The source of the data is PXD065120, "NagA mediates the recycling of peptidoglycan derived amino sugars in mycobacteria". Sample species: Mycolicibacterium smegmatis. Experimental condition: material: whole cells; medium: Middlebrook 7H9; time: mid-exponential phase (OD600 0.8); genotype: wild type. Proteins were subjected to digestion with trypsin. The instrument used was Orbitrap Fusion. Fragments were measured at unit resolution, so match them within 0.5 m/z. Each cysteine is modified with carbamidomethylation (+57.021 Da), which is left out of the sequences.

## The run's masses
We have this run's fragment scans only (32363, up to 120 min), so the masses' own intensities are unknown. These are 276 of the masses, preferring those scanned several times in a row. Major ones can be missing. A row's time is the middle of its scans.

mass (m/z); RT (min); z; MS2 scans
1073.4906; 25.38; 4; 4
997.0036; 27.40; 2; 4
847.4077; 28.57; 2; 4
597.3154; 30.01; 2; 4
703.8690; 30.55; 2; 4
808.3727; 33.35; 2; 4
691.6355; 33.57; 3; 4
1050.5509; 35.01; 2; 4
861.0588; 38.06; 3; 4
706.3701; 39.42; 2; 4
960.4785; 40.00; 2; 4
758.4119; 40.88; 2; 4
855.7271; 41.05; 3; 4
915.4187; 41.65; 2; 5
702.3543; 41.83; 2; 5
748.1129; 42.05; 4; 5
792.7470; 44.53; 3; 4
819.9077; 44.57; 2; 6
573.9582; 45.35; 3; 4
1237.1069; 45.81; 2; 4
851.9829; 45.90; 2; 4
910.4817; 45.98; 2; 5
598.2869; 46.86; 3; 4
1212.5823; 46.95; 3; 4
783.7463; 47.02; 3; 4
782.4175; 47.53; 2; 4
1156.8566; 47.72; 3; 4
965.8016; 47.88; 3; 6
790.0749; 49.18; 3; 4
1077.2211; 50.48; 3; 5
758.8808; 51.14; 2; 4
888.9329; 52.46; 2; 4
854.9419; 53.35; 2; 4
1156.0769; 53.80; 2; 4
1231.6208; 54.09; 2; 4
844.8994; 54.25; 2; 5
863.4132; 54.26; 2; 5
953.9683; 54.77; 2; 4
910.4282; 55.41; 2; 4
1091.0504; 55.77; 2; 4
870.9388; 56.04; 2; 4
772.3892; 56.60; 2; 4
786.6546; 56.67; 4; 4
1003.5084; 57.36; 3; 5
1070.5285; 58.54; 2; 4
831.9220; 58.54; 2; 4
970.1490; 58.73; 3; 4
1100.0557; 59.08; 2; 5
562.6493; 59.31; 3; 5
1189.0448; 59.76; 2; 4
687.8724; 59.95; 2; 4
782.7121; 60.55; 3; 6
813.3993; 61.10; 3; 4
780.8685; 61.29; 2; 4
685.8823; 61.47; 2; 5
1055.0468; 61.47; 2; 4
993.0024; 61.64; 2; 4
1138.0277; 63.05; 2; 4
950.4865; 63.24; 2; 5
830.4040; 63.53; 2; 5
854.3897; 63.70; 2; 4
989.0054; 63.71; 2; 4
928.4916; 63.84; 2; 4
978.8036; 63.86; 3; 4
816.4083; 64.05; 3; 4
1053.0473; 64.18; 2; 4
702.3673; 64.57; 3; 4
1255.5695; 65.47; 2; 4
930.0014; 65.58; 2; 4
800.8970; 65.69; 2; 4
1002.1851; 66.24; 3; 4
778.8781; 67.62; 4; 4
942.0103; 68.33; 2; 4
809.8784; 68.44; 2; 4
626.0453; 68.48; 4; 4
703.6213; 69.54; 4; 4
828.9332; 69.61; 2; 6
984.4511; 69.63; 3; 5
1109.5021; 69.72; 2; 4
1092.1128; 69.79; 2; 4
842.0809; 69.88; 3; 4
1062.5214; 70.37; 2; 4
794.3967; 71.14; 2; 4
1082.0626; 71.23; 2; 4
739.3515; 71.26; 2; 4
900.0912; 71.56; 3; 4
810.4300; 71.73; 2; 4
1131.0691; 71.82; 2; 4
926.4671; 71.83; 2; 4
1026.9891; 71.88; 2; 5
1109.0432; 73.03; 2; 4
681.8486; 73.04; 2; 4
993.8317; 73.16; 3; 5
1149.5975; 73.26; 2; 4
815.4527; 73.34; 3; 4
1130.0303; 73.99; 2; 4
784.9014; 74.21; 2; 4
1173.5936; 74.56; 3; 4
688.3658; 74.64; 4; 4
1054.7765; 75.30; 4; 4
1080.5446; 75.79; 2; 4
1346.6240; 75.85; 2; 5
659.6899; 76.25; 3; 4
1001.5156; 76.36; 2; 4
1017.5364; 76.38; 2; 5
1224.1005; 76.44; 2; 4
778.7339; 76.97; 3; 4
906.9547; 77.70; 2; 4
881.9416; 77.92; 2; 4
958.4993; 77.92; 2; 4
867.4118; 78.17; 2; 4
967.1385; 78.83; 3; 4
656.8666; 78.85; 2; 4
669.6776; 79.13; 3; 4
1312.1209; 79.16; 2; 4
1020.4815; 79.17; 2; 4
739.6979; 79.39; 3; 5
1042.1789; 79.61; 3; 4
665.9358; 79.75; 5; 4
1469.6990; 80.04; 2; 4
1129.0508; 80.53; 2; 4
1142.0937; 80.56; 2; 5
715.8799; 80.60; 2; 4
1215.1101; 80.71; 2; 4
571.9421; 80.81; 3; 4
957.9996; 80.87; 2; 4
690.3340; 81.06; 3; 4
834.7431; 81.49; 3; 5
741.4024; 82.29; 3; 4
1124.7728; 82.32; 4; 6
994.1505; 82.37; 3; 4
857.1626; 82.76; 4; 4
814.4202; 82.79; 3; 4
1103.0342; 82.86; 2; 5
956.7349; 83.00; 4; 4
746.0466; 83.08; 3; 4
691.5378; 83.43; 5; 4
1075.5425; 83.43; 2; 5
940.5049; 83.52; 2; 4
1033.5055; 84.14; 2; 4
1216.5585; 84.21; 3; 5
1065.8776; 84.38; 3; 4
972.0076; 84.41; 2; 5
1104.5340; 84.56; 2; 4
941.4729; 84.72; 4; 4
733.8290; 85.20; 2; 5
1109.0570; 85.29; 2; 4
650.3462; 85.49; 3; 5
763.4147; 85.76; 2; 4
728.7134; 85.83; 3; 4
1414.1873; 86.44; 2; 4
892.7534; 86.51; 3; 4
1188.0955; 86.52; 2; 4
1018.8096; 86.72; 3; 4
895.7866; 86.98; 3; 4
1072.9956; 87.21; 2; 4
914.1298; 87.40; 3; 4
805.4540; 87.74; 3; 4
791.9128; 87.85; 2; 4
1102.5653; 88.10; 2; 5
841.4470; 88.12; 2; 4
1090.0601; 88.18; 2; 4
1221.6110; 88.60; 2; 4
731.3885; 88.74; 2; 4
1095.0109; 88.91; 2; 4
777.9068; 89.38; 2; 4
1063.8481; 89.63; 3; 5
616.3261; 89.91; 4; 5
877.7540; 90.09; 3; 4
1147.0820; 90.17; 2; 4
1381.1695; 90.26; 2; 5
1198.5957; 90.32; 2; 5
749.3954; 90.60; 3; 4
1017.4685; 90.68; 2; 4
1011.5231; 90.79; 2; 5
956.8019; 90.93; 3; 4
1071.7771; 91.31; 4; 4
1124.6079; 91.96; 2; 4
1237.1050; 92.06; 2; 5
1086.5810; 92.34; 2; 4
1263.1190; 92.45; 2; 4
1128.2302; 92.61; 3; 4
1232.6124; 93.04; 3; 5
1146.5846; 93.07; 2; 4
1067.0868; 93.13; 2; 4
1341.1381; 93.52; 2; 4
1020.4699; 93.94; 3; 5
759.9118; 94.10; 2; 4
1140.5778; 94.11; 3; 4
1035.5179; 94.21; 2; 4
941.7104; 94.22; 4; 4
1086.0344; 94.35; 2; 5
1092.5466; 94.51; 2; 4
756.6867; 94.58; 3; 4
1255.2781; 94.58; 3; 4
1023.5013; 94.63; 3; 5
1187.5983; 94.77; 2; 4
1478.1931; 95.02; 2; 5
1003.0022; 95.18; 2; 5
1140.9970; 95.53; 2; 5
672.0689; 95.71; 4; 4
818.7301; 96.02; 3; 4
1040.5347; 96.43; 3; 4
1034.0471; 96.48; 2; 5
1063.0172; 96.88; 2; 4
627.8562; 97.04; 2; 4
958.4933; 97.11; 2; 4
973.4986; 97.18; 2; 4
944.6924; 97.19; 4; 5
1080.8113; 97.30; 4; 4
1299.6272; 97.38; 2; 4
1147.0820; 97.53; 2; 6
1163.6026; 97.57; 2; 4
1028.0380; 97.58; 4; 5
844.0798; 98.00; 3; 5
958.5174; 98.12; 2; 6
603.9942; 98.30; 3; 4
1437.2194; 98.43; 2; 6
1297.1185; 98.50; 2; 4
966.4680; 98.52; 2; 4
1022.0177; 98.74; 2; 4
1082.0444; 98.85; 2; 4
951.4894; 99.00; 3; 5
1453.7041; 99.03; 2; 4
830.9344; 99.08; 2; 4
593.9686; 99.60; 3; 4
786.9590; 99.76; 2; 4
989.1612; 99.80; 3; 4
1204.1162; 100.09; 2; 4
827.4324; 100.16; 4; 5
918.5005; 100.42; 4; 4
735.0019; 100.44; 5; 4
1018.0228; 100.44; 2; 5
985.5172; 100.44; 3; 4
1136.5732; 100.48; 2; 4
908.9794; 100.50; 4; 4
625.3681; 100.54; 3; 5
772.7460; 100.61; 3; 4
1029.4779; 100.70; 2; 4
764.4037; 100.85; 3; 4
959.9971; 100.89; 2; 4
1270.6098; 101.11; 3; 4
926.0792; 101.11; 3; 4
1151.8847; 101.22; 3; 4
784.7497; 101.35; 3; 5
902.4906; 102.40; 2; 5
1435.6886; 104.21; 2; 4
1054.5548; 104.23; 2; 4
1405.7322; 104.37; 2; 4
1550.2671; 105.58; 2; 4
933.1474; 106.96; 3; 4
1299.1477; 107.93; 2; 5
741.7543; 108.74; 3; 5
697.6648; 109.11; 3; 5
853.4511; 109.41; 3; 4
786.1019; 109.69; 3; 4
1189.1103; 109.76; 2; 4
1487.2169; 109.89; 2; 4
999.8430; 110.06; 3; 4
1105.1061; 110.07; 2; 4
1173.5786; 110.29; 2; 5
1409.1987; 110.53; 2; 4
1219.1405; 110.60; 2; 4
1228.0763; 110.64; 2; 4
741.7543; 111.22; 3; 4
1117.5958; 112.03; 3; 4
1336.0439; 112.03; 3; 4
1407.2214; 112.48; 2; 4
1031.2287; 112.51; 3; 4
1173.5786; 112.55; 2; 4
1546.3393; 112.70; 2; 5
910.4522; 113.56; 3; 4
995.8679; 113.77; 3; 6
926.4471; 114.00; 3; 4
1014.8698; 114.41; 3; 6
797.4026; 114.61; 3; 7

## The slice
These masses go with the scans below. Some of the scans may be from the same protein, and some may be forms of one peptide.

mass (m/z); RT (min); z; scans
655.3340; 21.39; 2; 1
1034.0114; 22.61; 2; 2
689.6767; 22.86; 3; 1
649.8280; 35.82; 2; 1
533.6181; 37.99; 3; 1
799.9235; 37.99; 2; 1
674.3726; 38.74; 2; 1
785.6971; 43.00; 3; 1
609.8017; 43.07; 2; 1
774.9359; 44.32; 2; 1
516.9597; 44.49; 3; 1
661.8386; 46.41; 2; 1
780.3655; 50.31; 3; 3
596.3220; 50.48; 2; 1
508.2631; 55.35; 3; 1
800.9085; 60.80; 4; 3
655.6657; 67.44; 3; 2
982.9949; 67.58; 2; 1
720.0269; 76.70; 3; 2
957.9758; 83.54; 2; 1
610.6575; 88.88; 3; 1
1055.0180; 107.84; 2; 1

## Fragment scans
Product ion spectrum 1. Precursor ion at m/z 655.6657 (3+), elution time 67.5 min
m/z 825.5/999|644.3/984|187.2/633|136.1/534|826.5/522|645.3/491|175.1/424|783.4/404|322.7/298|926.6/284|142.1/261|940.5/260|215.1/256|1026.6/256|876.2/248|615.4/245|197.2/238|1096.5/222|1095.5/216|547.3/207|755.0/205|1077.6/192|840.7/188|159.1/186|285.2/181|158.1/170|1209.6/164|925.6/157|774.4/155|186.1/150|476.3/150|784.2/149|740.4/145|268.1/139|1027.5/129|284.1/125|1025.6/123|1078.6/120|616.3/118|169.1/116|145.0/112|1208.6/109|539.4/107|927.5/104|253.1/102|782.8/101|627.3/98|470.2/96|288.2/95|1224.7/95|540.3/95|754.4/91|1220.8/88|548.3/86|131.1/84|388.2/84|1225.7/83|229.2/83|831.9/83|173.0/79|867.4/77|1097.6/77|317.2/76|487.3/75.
Call: ITADGPGEFHDPLGGLAAAR
Certainty: confident
From: Poly(A) polymerase PcnA (pcnB, I7GBZ5)
Identified fragments:
y1	175.1
y3	317.2
y4	388.2
y7	615.4
y9	825.5
y10	940.5
y11	1077.6
y11 2+	539.4
y12	1224.7
y15 2+	754.4
y16 2+	782.8
y17 2+	840.7
y18 2+	876.2
y19 2+	926.6
b2	215.1
b10	1025.6
y1-NH3	158.1
b2-H2O	197.2
b3-H2O	268.1
a2	187.2
y7 13C	616.3
y9 13C	826.5
y11 13C	1078.6
y12 13C	1225.7

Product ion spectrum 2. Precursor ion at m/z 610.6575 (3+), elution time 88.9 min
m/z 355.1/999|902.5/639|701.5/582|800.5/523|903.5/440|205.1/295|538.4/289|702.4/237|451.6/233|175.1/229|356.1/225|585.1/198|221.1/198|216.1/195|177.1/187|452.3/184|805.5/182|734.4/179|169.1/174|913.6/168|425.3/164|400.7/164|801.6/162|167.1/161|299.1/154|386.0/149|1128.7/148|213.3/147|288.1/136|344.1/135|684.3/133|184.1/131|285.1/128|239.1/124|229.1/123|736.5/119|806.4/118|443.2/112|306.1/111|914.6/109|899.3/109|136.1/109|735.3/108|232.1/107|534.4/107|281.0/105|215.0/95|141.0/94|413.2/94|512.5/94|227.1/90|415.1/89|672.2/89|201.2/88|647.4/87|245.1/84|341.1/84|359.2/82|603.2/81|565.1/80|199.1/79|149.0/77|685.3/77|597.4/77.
Call: QMVEDVSQLVYLHLR
Certainty: confident
From: Poly(A) polymerase PcnA (pcnB, I7GBZ5)
Identified fragments:
y1	175.1
y2	288.1
y3	425.3
y3 2+	213.3
y4	538.4
y5	701.5
y6	800.5
y7	913.6
y9	1128.7
y9 2+	565.1
y11 2+	672.2
y12 2+	736.5
b3	359.2
a2	232.1
Y immonium	136.1
y6 13C	801.6
y7 13C	914.6

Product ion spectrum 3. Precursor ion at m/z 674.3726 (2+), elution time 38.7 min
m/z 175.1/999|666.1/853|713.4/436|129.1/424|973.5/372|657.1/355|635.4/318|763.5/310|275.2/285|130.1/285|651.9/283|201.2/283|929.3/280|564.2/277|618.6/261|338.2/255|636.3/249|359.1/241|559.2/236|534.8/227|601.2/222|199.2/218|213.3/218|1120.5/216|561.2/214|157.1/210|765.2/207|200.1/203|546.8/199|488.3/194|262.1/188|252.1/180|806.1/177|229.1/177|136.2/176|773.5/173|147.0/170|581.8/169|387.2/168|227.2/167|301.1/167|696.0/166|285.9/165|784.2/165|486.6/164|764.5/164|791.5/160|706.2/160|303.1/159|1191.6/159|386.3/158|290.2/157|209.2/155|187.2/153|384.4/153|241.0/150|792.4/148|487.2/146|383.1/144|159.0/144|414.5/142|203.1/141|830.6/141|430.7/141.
Call: RYVTDAGPLLSR
Certainty: confident
From: Poly(A) polymerase PcnA (pcnB, I7GBZ5)
Identified fragments:
y1	175.1
y2	262.1
y4	488.3
y7	713.4
y9	929.3
y11	1191.6
b5	635.4
b6	706.2
b7	763.5
b9	973.5
y1-H2O	157.1
b2-NH3	303.1
a1	129.1
Y immonium	136.2
b7 13C	764.5

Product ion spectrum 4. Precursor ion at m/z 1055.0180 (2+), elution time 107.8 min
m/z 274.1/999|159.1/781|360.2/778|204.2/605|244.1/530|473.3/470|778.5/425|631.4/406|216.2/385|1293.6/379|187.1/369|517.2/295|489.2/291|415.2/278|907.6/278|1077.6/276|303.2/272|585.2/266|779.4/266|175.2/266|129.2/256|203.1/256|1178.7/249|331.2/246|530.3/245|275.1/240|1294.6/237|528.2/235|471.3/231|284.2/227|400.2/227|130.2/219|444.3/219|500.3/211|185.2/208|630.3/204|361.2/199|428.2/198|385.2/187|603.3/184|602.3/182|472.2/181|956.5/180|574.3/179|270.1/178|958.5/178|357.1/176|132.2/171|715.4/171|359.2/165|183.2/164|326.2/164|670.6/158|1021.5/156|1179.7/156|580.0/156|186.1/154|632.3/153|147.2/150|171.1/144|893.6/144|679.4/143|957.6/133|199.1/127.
Call: GWSDALWDTGIEFGTIGVGK
Certainty: confident
From: Poly(A) polymerase PcnA (pcnB, I7GBZ5)
Identified fragments:
y1	147.2
y2	204.2
y3	303.2
y4	360.2
y5	473.3
y6	574.3
y7	631.4
y8	778.5
y9	907.6
y11	1077.6
y12	1178.7
y13	1293.6
b2	244.1
b3	331.2
b5	517.2
b6	630.3
y1-H2O	129.2
y2-NH3	187.1
b4-H2O	428.2
a2	216.2
a5	489.2
a6	602.3
W immonium	159.1
y4 13C	361.2
y7 13C	632.3
y8 13C	779.4
y12 13C	1179.7
y13 13C	1294.6

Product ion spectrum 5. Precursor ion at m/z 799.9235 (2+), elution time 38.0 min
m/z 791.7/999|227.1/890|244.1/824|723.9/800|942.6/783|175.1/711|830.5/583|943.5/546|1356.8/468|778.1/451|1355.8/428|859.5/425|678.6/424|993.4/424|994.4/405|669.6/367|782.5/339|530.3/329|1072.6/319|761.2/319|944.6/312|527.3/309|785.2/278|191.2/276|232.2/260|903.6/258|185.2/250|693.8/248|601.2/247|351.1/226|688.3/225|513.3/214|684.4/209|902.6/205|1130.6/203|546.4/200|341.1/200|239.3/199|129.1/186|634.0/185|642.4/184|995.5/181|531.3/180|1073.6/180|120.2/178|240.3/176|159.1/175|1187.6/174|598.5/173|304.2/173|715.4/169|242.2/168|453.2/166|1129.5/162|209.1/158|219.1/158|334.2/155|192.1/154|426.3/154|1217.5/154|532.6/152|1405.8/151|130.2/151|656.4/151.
Call: SRPGEGILTFAHTGR
Certainty: confident
From: MaoC-like dehydratase (MSMEI_4597, I7FQM4)
Identified fragments:
y1	175.1
y2	232.2
y6	688.3
y8	902.6
y10	1072.6
y13	1355.8
y13 2+	678.6
b2	244.1
b3	341.1
b5	527.3
b11	1129.5
b12 2+	634.0
b13 2+	684.4
y4-NH3	453.2
b2-NH3	227.1
F immonium	120.2
y10 13C	1073.6

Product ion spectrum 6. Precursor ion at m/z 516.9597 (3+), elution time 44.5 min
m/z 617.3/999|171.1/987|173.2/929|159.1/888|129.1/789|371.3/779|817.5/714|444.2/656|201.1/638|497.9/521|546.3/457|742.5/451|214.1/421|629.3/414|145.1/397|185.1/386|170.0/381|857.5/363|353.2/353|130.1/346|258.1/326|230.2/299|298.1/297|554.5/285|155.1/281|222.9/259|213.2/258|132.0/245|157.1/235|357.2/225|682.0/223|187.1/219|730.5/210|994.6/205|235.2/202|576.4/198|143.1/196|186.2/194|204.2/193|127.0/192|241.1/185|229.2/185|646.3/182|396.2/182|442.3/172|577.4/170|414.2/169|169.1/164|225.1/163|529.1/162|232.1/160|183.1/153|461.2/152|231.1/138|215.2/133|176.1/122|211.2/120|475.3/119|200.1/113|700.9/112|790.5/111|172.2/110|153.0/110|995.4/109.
Call: WAALLHDIGKPATR
Certainty: confident
From: Poly(A) polymerase PcnA (pcnB, I7GBZ5)
Identified fragments:
y4	444.2
y6	629.3
y7	742.5
y8	857.5
y9	994.6
y9 2+	497.9
y10 2+	554.5
y12 2+	646.3
y13 2+	682.0
b2	258.1
b4	442.3
y1-H2O	157.1
a2	230.2
a4	414.2
W immonium	159.1

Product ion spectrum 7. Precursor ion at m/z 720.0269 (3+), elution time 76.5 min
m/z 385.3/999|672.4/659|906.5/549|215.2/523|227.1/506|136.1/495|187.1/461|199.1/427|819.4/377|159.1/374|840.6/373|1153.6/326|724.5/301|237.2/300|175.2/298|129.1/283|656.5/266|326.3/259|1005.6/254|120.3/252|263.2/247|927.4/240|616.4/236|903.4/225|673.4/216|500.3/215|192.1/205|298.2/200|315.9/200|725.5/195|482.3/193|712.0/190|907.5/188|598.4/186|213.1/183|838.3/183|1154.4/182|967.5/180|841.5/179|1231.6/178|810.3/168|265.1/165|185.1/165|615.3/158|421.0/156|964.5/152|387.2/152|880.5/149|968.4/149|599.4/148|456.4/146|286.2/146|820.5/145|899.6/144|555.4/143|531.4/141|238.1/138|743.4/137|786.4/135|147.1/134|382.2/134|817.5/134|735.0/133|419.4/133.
Call: DKVLDTPSAPEVSFGDDPLR
Certainty: confident
From: Poly(A) polymerase PcnA (pcnB, I7GBZ5)
Identified fragments:
y1	175.2
y3	385.3
y4	500.3
y5	615.3
y7	819.4
y8	906.5
y9	1005.6
y11	1231.6
y11 2+	616.4
b4	456.4
b5 2+	286.2
b11	1153.6
y4-H2O	482.3
b2-NH3	227.1
b6 or y6	672.4
b14-H2O 2+ or y14-H2O 2+	735.0
F immonium	120.3
y7 13C	820.5
y8 13C	907.5
b11 13C	1154.4

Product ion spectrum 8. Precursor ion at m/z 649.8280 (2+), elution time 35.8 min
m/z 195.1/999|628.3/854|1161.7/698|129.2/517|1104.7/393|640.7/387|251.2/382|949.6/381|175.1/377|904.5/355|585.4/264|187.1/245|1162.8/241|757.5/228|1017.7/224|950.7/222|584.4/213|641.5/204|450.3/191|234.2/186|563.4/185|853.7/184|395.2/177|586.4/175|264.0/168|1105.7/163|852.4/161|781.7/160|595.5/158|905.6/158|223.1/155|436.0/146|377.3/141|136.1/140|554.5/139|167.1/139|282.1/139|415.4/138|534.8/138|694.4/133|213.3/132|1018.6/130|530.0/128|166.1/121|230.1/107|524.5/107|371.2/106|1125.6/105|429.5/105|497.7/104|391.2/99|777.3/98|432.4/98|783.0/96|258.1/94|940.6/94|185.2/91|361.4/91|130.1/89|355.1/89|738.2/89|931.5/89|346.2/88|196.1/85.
Call: HGSLFEPVAGER
Certainty: confident
From: Methyltransferase small (MSMEI_1852, I7G6P4)
Identified fragments:
y1	175.1
y3	361.4
y4	432.4
y6	628.3
y7	757.5
y8	904.5
y9	1017.7
y10	1104.7
y11	1161.7
b2	195.1
b3	282.1
b4	395.2
b4-H2O	377.3
a2	167.1
prec-H2O 2+	640.7
y8 13C	905.6
y9 13C	1018.6
y10 13C	1105.7
y11 13C	1162.8

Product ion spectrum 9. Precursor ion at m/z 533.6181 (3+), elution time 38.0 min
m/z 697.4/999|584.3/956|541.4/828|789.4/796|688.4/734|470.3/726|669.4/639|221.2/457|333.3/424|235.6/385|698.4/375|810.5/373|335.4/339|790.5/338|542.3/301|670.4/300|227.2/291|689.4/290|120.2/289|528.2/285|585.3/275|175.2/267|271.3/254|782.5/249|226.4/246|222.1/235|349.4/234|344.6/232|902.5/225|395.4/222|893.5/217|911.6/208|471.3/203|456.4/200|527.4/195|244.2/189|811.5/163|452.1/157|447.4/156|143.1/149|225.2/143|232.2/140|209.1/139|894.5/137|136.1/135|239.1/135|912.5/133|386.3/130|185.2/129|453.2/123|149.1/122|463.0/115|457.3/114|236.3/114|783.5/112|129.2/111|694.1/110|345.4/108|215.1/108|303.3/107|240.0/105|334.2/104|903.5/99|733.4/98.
Same neutral mass as scan 5, in a different charge state and at about the same time. Shared peaks include that scan's b2, b5, y1, y2, y6 and y8.
Call: SRPGEGILTFAHTGR
Certainty: confident
From: MaoC-like dehydratase (MSMEI_4597, I7FQM4)
Identified fragments:
y1	175.2
y2	232.2
y3	333.3
y4	470.3
y4 2+	235.6
y5	541.4
y5 2+	271.3
y6	688.4
y7	789.4
y7 2+	395.4
y8	902.5
y8 2+	452.1
b2	244.2
b5	527.4
b6	584.3
b7	697.4
b7 2+	349.4
b8	810.5
b9	911.6
b9 2+	456.4
y2-NH3	215.1
b2-NH3	227.2
b9-H2O	893.5
b9-H2O 2+	447.4
F immonium	120.2
y4 13C	471.3
y5 13C	542.3
b6 13C	585.3
y6 13C	689.4
b7 13C	698.4
y7 13C	790.5
b8 13C	811.5
b9-H2O 13C	894.5
y8 13C	903.5
b9 13C	912.5

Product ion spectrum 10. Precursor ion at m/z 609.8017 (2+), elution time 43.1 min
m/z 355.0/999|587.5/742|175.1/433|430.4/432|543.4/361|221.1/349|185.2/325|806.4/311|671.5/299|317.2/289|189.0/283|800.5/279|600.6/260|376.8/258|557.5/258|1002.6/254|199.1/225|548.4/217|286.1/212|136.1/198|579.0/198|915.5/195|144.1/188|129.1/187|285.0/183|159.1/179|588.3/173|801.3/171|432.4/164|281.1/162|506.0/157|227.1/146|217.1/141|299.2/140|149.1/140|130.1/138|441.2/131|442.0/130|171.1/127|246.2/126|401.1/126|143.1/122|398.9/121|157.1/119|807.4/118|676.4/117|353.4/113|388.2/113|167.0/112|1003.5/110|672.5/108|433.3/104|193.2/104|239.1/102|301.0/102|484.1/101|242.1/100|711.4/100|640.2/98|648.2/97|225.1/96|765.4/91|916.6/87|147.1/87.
Call: DTSDEQLLAAR
Certainty: confident
From: Methyltransferase small (MSMEI_1852, I7G6P4)
Identified fragments:
y1	175.1
y2	246.2
y3	317.2
y4	430.4
y5	543.4
y6	671.5
y7	800.5
y8	915.5
y9	1002.6
b2	217.1
b6	676.4
y1-H2O	157.1
b2-H2O	199.1
b3-H2O	286.1
a2	189.0
y6 13C	672.5
y7 13C	801.3
y8 13C	916.6
y9 13C	1003.5

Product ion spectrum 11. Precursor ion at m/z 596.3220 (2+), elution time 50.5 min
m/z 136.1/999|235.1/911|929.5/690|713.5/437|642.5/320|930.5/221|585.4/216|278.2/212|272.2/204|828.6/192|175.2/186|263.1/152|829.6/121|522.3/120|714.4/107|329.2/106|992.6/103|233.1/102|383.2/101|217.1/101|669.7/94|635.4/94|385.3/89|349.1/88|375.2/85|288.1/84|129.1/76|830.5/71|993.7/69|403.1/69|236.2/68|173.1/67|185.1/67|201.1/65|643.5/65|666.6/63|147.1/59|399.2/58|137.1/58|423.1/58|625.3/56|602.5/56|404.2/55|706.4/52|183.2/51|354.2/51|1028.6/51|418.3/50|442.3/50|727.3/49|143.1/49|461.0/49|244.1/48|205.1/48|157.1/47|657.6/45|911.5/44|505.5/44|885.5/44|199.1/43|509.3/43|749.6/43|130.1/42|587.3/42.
Relative to scan 3, this peptide measures about 156.10 Da lighter. Shared peaks include that scan's y1, y7 and y9.
Call: YVTDAGPLLSR
Certainty: confident
From: Poly(A) polymerase PcnA (pcnB, I7GBZ5)
Identified fragments:
y1	175.2
y3	375.2
y5	585.4
y6	642.5
y7	713.5
y8	828.6
y9	929.5
y10	1028.6
b2	263.1
y1-H2O	157.1
y2-H2O	244.1
y6-NH3	625.3
y9-H2O	911.5
a2	235.1
a5	522.3
y6 13C	643.5
y7 13C	714.4
y8 13C	829.6

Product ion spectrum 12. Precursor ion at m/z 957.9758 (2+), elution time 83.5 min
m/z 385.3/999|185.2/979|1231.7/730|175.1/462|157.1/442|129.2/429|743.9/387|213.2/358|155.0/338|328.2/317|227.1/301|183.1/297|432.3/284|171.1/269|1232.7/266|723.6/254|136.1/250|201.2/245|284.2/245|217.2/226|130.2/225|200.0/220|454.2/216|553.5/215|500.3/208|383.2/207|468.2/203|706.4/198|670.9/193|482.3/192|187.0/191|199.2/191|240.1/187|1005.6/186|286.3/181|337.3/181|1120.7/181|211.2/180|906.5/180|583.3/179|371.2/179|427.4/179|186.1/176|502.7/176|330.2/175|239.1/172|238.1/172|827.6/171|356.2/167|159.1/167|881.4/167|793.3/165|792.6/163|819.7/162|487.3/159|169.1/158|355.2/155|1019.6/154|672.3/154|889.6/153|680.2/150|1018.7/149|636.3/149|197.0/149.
Against scan 7, this peptide measures about 243.12 Da lighter. Shared peaks include that scan's y1, y3, y4, y8, y9 and y11. Moved by the same mass: that scan's b4 to 213.2 (b2 here).
Call: VLDTPSAPEVSFGDDPLR
Certainty: confident
From: Poly(A) polymerase PcnA (pcnB, I7GBZ5)
Identified fragments:
y1	175.1
y3	385.3
y4	500.3
y6	672.3
y8	906.5
y9	1005.6
y11	1231.7
y14 2+	743.9
b2	213.2
b3	328.2
y1-H2O	157.1
y4-H2O	482.3
a2	185.2
y11 13C	1232.7

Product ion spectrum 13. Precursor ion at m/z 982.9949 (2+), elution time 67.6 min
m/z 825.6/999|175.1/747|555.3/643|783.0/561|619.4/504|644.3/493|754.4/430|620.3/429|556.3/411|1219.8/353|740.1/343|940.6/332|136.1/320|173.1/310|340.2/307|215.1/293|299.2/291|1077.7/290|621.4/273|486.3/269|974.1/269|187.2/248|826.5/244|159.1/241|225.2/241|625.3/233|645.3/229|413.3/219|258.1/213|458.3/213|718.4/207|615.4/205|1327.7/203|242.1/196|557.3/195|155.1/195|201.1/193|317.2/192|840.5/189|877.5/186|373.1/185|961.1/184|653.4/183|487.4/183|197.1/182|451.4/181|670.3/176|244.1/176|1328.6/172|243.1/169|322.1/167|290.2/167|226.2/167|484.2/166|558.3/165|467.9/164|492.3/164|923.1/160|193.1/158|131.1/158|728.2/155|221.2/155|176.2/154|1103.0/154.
Same neutral mass as scan 1, at another charge and at about the same time. Shared peaks include that scan's y3, y7, y9, y10, y11, y15 2+, y16 2+ and y17 2+.
Call: ITADGPGEFHDPLGGLAAAR
Certainty: confident
From: Poly(A) polymerase PcnA (pcnB, I7GBZ5)
Identified fragments:
y1	175.1
y3	317.2
y6	558.3
y7	615.4
y9	825.6
y10	940.6
y11	1077.7
y15 2+	754.4
y16 2+	783.0
y17 2+	840.5
b2	215.1
b5	458.3
b6	555.3
b12 2+	619.4
y3-H2O	299.2
b2-H2O	197.1
a2	187.2
a3	258.1
prec-H2O 2+	974.1
y9 13C	826.5

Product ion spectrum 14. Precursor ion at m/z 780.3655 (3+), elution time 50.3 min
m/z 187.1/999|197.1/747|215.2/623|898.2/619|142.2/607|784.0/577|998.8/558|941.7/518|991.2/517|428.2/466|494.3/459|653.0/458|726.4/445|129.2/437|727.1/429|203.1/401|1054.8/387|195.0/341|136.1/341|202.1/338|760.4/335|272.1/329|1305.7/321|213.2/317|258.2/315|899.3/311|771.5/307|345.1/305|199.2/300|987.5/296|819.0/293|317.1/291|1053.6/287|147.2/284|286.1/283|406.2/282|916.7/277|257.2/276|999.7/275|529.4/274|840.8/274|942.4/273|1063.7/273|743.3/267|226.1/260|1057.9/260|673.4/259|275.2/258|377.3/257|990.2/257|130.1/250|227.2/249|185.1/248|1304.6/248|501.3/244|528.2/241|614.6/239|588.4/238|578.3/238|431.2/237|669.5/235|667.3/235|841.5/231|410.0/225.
Call: LTENSDLDFTTDARPEQMQK
Certainty: confident
From: Poly(A) polymerase PcnA (pcnB, I7GBZ5)
Identified fragments:
y1	147.2
y2	275.2
y3	406.2
y6	760.4
y8	987.5
y8 2+	494.3
y11	1304.6
y11 2+	653.0
y12 2+	726.4
y13 2+	784.0
y14 2+	840.8
y15 2+	898.2
y16 2+	941.7
y17 2+	998.8
b2	215.2
y1-H2O	129.2
y2-H2O	257.2
b2-H2O	197.1
b5-NH3	528.2
a2	187.1

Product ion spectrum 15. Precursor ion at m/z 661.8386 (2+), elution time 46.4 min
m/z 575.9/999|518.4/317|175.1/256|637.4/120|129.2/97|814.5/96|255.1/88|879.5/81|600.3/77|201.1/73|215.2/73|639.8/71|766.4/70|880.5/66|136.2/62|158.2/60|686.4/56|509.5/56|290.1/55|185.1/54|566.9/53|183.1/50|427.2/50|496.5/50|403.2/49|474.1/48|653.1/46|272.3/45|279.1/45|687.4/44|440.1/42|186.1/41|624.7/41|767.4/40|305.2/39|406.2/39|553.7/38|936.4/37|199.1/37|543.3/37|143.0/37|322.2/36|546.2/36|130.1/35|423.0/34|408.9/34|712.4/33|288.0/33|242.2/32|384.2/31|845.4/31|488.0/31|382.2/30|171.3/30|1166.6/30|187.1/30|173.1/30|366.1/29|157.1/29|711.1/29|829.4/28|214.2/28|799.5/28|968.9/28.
Call: GDDRLEITTFR
Certainty: confident
From: Poly(A) polymerase PcnA (pcnB, I7GBZ5)
Identified fragments:
y1	175.1
y2	322.2
y5	637.4
y6	766.4
y7	879.5
y8 2+	518.4
y9 2+	575.9
b2	173.1
b3	288.0
b6	686.4
b7	799.5
y1-H2O	157.1
y1-NH3	158.2
y2-NH3	305.2
y3-NH3	406.2
b4-NH3	427.2
y6 13C	767.4

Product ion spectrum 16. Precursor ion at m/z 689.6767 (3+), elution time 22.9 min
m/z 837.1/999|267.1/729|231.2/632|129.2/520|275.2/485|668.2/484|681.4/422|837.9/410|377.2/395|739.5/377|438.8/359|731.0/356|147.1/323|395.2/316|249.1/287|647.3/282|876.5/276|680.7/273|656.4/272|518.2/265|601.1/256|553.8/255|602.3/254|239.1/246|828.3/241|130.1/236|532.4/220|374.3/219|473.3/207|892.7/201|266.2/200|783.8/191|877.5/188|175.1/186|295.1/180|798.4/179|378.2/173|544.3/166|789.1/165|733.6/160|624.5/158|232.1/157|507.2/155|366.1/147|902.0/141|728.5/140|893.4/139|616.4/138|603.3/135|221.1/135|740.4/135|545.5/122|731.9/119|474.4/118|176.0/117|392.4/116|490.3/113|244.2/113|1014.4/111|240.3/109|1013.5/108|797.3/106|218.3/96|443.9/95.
Call: KHEPDGGVSFHHHEVVGAK
Certainty: confident
From: Poly(A) polymerase PcnA (pcnB, I7GBZ5)
Identified fragments:
y1	147.1
y2	218.3
y3	275.2
y4	374.3
y5	473.3
y7	739.5
y8	876.5
y8 2+	438.8
y9	1013.5
y9 2+	507.2
y11 2+	624.5
y14 2+	731.0
y16 2+	837.1
b2	266.2
b3	395.2
b13 2+	733.6
b14 2+	798.4
y1-H2O	129.2
b3-H2O	377.2
b6-NH3 or y18 3+	647.3
y7 13C	740.4
y8 13C	877.5

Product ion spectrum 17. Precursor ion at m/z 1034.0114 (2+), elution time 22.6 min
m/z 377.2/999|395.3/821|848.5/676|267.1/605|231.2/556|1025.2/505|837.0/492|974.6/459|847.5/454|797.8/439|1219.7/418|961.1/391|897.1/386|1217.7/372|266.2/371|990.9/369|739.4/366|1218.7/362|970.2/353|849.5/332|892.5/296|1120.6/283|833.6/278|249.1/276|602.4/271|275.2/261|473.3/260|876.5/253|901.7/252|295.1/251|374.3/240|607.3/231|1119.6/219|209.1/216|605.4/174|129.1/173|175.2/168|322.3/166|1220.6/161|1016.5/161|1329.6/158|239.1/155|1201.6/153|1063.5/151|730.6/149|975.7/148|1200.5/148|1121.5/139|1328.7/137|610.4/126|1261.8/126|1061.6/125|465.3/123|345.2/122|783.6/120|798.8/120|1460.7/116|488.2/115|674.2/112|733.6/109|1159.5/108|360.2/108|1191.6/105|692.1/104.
Same neutral mass as scan 16, in a different charge state and at about the same time. Shared peaks include scan 16's b3, b13 2+, y3, y4, y5, y7, y8 and y16 2+.
Call: KHEPDGGVSFHHHEVVGAK
Certainty: confident
From: Poly(A) polymerase PcnA (pcnB, I7GBZ5)
Identified fragments:
y3	275.2
y4	374.3
y5	473.3
y6	602.4
y7	739.4
y8	876.5
y12 2+	674.2
y14	1460.7
y16 2+	837.0
y17 2+	901.7
y18 2+	970.2
b2	266.2
b3	395.3
b5	607.3
b11	1191.6
b12	1328.7
b13 2+	733.6
b14 2+	797.8
b15 2+	847.5
b16 2+	897.1
y1-H2O	129.1
b2-NH3	249.1
b3-H2O	377.2
b18 2+ or y18-H2O 2+	961.1
prec-H2O 2+	1025.2

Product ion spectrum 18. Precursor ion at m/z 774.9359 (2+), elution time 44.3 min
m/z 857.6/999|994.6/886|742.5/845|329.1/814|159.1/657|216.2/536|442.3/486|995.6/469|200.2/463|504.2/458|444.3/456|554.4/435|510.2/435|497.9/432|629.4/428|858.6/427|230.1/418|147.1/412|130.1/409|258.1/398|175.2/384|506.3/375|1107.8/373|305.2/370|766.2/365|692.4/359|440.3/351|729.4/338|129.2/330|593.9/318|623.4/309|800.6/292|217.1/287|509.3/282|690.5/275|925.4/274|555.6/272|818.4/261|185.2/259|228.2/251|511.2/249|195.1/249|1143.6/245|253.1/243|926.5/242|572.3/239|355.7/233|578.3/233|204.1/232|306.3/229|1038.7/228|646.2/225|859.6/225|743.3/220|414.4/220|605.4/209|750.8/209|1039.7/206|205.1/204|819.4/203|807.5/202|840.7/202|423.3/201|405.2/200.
The same neutral mass as scan 6, in a different charge state and at about the same time. Recurring here: scan 6's b2, b4, y4, y6, y7, y8, y9 and y9 2+.
Call: WAALLHDIGKPATR
Certainty: confident
From: Poly(A) polymerase PcnA (pcnB, I7GBZ5)
Identified fragments:
y1	175.2
y4	444.3
y5	572.3
y6	629.4
y7	742.5
y8	857.6
y9	994.6
y9 2+	497.9
y10	1107.8
b2	258.1
b3	329.1
b4	442.3
b6	692.4
b7	807.5
a2	230.1
y10 2+ or y5-H2O	554.4
prec-H2O 2+	766.2
y7 13C	743.3
y8 13C	858.6
y9 13C	995.6

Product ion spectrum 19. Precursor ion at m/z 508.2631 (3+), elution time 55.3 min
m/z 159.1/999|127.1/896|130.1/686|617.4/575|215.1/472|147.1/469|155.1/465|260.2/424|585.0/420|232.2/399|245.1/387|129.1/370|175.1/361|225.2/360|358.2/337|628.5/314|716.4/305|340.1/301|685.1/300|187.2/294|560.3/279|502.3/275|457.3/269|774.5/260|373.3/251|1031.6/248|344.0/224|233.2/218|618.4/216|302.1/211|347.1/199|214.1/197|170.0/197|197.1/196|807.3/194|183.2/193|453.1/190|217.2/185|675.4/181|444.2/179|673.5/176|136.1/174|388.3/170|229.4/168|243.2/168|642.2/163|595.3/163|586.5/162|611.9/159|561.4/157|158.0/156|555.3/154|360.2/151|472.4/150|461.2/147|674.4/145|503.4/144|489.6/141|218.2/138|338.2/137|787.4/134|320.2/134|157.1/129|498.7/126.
Call: GPLSHDEAVDELLK
Certainty: confident
From: Poly(A) polymerase PcnA (pcnB, I7GBZ5)
Identified fragments:
y1	147.1
y2	260.2
y3	373.3
y3 2+	187.2
y4	502.3
y5	617.4
y6	716.4
y7	787.4
y9	1031.6
y10 2+	585.0
y11 2+	628.5
y12 2+	685.1
y13 3+	489.6
b2	155.1
b8	807.3
y1-H2O	129.1
y2-NH3	243.2
a2	127.1
y5 13C	618.4

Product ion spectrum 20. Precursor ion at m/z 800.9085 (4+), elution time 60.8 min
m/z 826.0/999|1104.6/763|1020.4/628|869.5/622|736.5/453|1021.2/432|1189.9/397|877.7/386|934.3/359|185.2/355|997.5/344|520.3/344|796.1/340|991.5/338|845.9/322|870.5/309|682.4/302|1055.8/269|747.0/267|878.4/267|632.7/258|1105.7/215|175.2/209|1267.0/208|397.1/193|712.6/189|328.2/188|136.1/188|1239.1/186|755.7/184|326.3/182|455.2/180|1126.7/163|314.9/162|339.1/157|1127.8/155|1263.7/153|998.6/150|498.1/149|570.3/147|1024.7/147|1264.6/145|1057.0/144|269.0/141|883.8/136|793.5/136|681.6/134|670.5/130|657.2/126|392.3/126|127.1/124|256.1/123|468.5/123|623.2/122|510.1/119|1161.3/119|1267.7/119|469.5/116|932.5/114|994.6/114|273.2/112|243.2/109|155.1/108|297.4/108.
Call: LAAQGEVGPGGGPAGDLYVEVHEKPHDVFVR
Certainty: confident
From: Chaperone protein DnaJ (dnaJ2, I7GCC0)
Identified fragments:
y1	175.2
y4	520.3
y7	869.5
y8	997.5
y9	1126.7
y10	1263.7
y13 2+	796.1
y15 2+	934.3
y15 3+	623.2
y16 2+	991.5
y17 2+	1020.4
y18 2+	1055.8
y19 2+	1104.6
y19 3+	736.5
y20 3+	755.7
y21 2+	1161.3
y22 2+	1189.9
y23 3+	826.0
y24 2+	1267.0
b2	185.2
b3	256.1
b6	570.3
b12	994.6
y14 2+ or y25 3+	877.7
Y immonium	136.1
y7 13C	870.5
y8 13C	998.6
y10 13C	1264.6

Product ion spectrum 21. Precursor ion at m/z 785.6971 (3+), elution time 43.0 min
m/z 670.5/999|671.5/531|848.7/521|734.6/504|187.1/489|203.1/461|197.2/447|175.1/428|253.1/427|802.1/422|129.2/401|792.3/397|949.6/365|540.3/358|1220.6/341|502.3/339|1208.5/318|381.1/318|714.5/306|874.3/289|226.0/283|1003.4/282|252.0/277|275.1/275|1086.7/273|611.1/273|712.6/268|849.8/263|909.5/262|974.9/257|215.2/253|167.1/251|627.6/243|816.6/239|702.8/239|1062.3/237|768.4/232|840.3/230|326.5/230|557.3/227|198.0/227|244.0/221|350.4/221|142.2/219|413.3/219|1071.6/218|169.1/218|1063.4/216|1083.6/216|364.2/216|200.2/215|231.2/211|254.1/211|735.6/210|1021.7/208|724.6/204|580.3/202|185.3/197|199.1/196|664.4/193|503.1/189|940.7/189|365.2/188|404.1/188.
Relative to scan 14, the neutral mass is about 15.99 Da heavier. Shared peaks include that scan's b2 and y2. Moved by the same mass, divided by the ion's charge: scan 14's y8 to 1003.4, y8 2+ to 502.3, y12 2+ to 734.6, y13 2+ to 792.3, y14 2+ to 848.7.
Call: LTENSDLDFTTDARPEQM(ox)QK
Certainty: probable
From: Poly(A) polymerase PcnA (pcnB, I7GBZ5)
Identified fragments:
y2	275.1
y8	1003.4
y8 2+	502.3
y12 2+	734.6
y13 2+	792.3
y14 2+	848.7
y16 2+	949.6
y18 3+	714.5
b2	215.2
b13 2+	712.6
y1-H2O	129.2
y3-H2O	404.1
b2-H2O	197.2
a2	187.1

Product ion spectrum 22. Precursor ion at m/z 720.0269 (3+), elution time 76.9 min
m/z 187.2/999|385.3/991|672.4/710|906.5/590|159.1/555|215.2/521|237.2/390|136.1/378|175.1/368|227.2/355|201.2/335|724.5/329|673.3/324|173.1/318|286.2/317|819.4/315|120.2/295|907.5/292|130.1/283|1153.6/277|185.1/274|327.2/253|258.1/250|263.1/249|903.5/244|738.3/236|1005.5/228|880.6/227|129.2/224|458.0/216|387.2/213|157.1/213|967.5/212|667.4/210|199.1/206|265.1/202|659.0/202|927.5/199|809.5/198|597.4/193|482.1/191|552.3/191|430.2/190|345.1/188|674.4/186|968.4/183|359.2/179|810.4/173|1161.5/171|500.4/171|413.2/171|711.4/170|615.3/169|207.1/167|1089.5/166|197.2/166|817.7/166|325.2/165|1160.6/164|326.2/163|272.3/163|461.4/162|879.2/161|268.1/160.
The same precursor as scan 7 and at about the same time. The peaks in common include that scan's b11, y1, y3, y4, y5, y7, y8 and y9.
Call: DKVLDTPSAPEVSFGDDPLR
Certainty: confident
From: Poly(A) polymerase PcnA (pcnB, I7GBZ5)
Identified fragments:
y1	175.1
y3	385.3
y4	500.4
y5	615.3
y7	819.4
y8	906.5
y9	1005.5
b5 2+	286.2
b9	927.5
b11	1153.6
y1-H2O	157.1
b3-H2O	325.2
y6 or b6	672.4
F immonium	120.2
y8 13C	907.5

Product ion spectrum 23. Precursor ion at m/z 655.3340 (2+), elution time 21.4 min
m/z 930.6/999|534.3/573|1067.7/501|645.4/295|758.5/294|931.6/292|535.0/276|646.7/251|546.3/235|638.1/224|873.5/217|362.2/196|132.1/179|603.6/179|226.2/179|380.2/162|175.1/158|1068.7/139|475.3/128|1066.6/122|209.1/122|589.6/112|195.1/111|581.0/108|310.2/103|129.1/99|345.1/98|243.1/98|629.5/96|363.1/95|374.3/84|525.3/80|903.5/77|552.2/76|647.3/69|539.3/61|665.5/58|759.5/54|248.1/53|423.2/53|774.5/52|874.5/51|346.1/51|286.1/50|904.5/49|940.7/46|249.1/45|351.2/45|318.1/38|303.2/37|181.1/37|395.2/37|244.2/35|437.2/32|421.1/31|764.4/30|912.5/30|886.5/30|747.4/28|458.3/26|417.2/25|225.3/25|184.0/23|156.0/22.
Call: NQHGDIVATAQR
Certainty: confident
From: MaoC-like dehydratase (MSMEI_4597, I7FQM4)
Identified fragments:
y1	175.1
y2	303.2
y3	374.3
y4	475.3
y5	546.3
y6	645.4
y7	758.5
y8	873.5
y9	930.6
y10	1067.7
b2	243.1
b3	380.2
b4	437.2
b5	552.2
b7	764.4
y2-NH3	286.1
y4-NH3	458.3
y9-H2O	912.5
b2-NH3	226.2
b3-H2O	362.2
b6-H2O	647.3
b7-NH3	747.4
y10 2+ or b5-H2O	534.3
y7 13C	759.5
y8 13C	874.5
y9 13C	931.6
y10 13C	1068.7

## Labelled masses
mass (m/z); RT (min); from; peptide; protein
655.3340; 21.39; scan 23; NQHGDIVATAQR; MaoC-like dehydratase (I7FQM4)
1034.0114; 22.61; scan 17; KHEPDGGVSFHHHEVVGAK; pcnB
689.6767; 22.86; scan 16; KHEPDGGVSFHHHEVVGAK; pcnB
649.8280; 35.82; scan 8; HGSLFEPVAGER; Methyltransferase small (I7G6P4)
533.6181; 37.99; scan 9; SRPGEGILTFAHTGR; MaoC-like dehydratase (I7FQM4)
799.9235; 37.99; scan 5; SRPGEGILTFAHTGR; MaoC-like dehydratase (I7FQM4)
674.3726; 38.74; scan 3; RYVTDAGPLLSR; pcnB
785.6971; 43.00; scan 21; LTENSDLDFTTDARPEQM(ox)QK; pcnB
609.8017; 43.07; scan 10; DTSDEQLLAAR; Methyltransferase small (I7G6P4)
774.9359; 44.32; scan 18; WAALLHDIGKPATR; pcnB
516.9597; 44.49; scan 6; WAALLHDIGKPATR; pcnB
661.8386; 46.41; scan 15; GDDRLEITTFR; pcnB
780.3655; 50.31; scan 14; LTENSDLDFTTDARPEQMQK; pcnB
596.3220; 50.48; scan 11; YVTDAGPLLSR; pcnB
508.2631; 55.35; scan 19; GPLSHDEAVDELLK; pcnB
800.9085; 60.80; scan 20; LAAQGEVGPGGGPAGDLYVEVHEKPHDVFVR; dnaJ2
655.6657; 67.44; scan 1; ITADGPGEFHDPLGGLAAAR; pcnB
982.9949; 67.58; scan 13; ITADGPGEFHDPLGGLAAAR; pcnB
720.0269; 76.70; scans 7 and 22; DKVLDTPSAPEVSFGDDPLR; pcnB
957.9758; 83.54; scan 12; VLDTPSAPEVSFGDDPLR; pcnB
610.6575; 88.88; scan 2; QMVEDVSQLVYLHLR; pcnB
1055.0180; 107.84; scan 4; GWSDALWDTGIEFGTIGVGK; pcnB

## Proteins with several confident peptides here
- Scans 1, 2, 3, 4, 6, 7, 11, 12, 13, 14, 15, 16, 17, 18, 19, 21 and 22: 12 peptides of Poly(A) polymerase PcnA (pcnB, I7GBZ5). These scans cover residues 54-73, 77-107, 144-183, 295-327, 341-355, 371-382 and 461-474 of its 480 residues.
- Scans 5, 9 and 23: 2 peptides of MaoC-like dehydratase (MSMEI_4597, I7FQM4). These scans cover residues 128-154 of its 166 residues.
- Scans 8 and 10: 2 peptides of Methyltransferase small (MSMEI_1852, I7G6P4). These scans cover residues 212-223 and 395-405 of its 499 residues.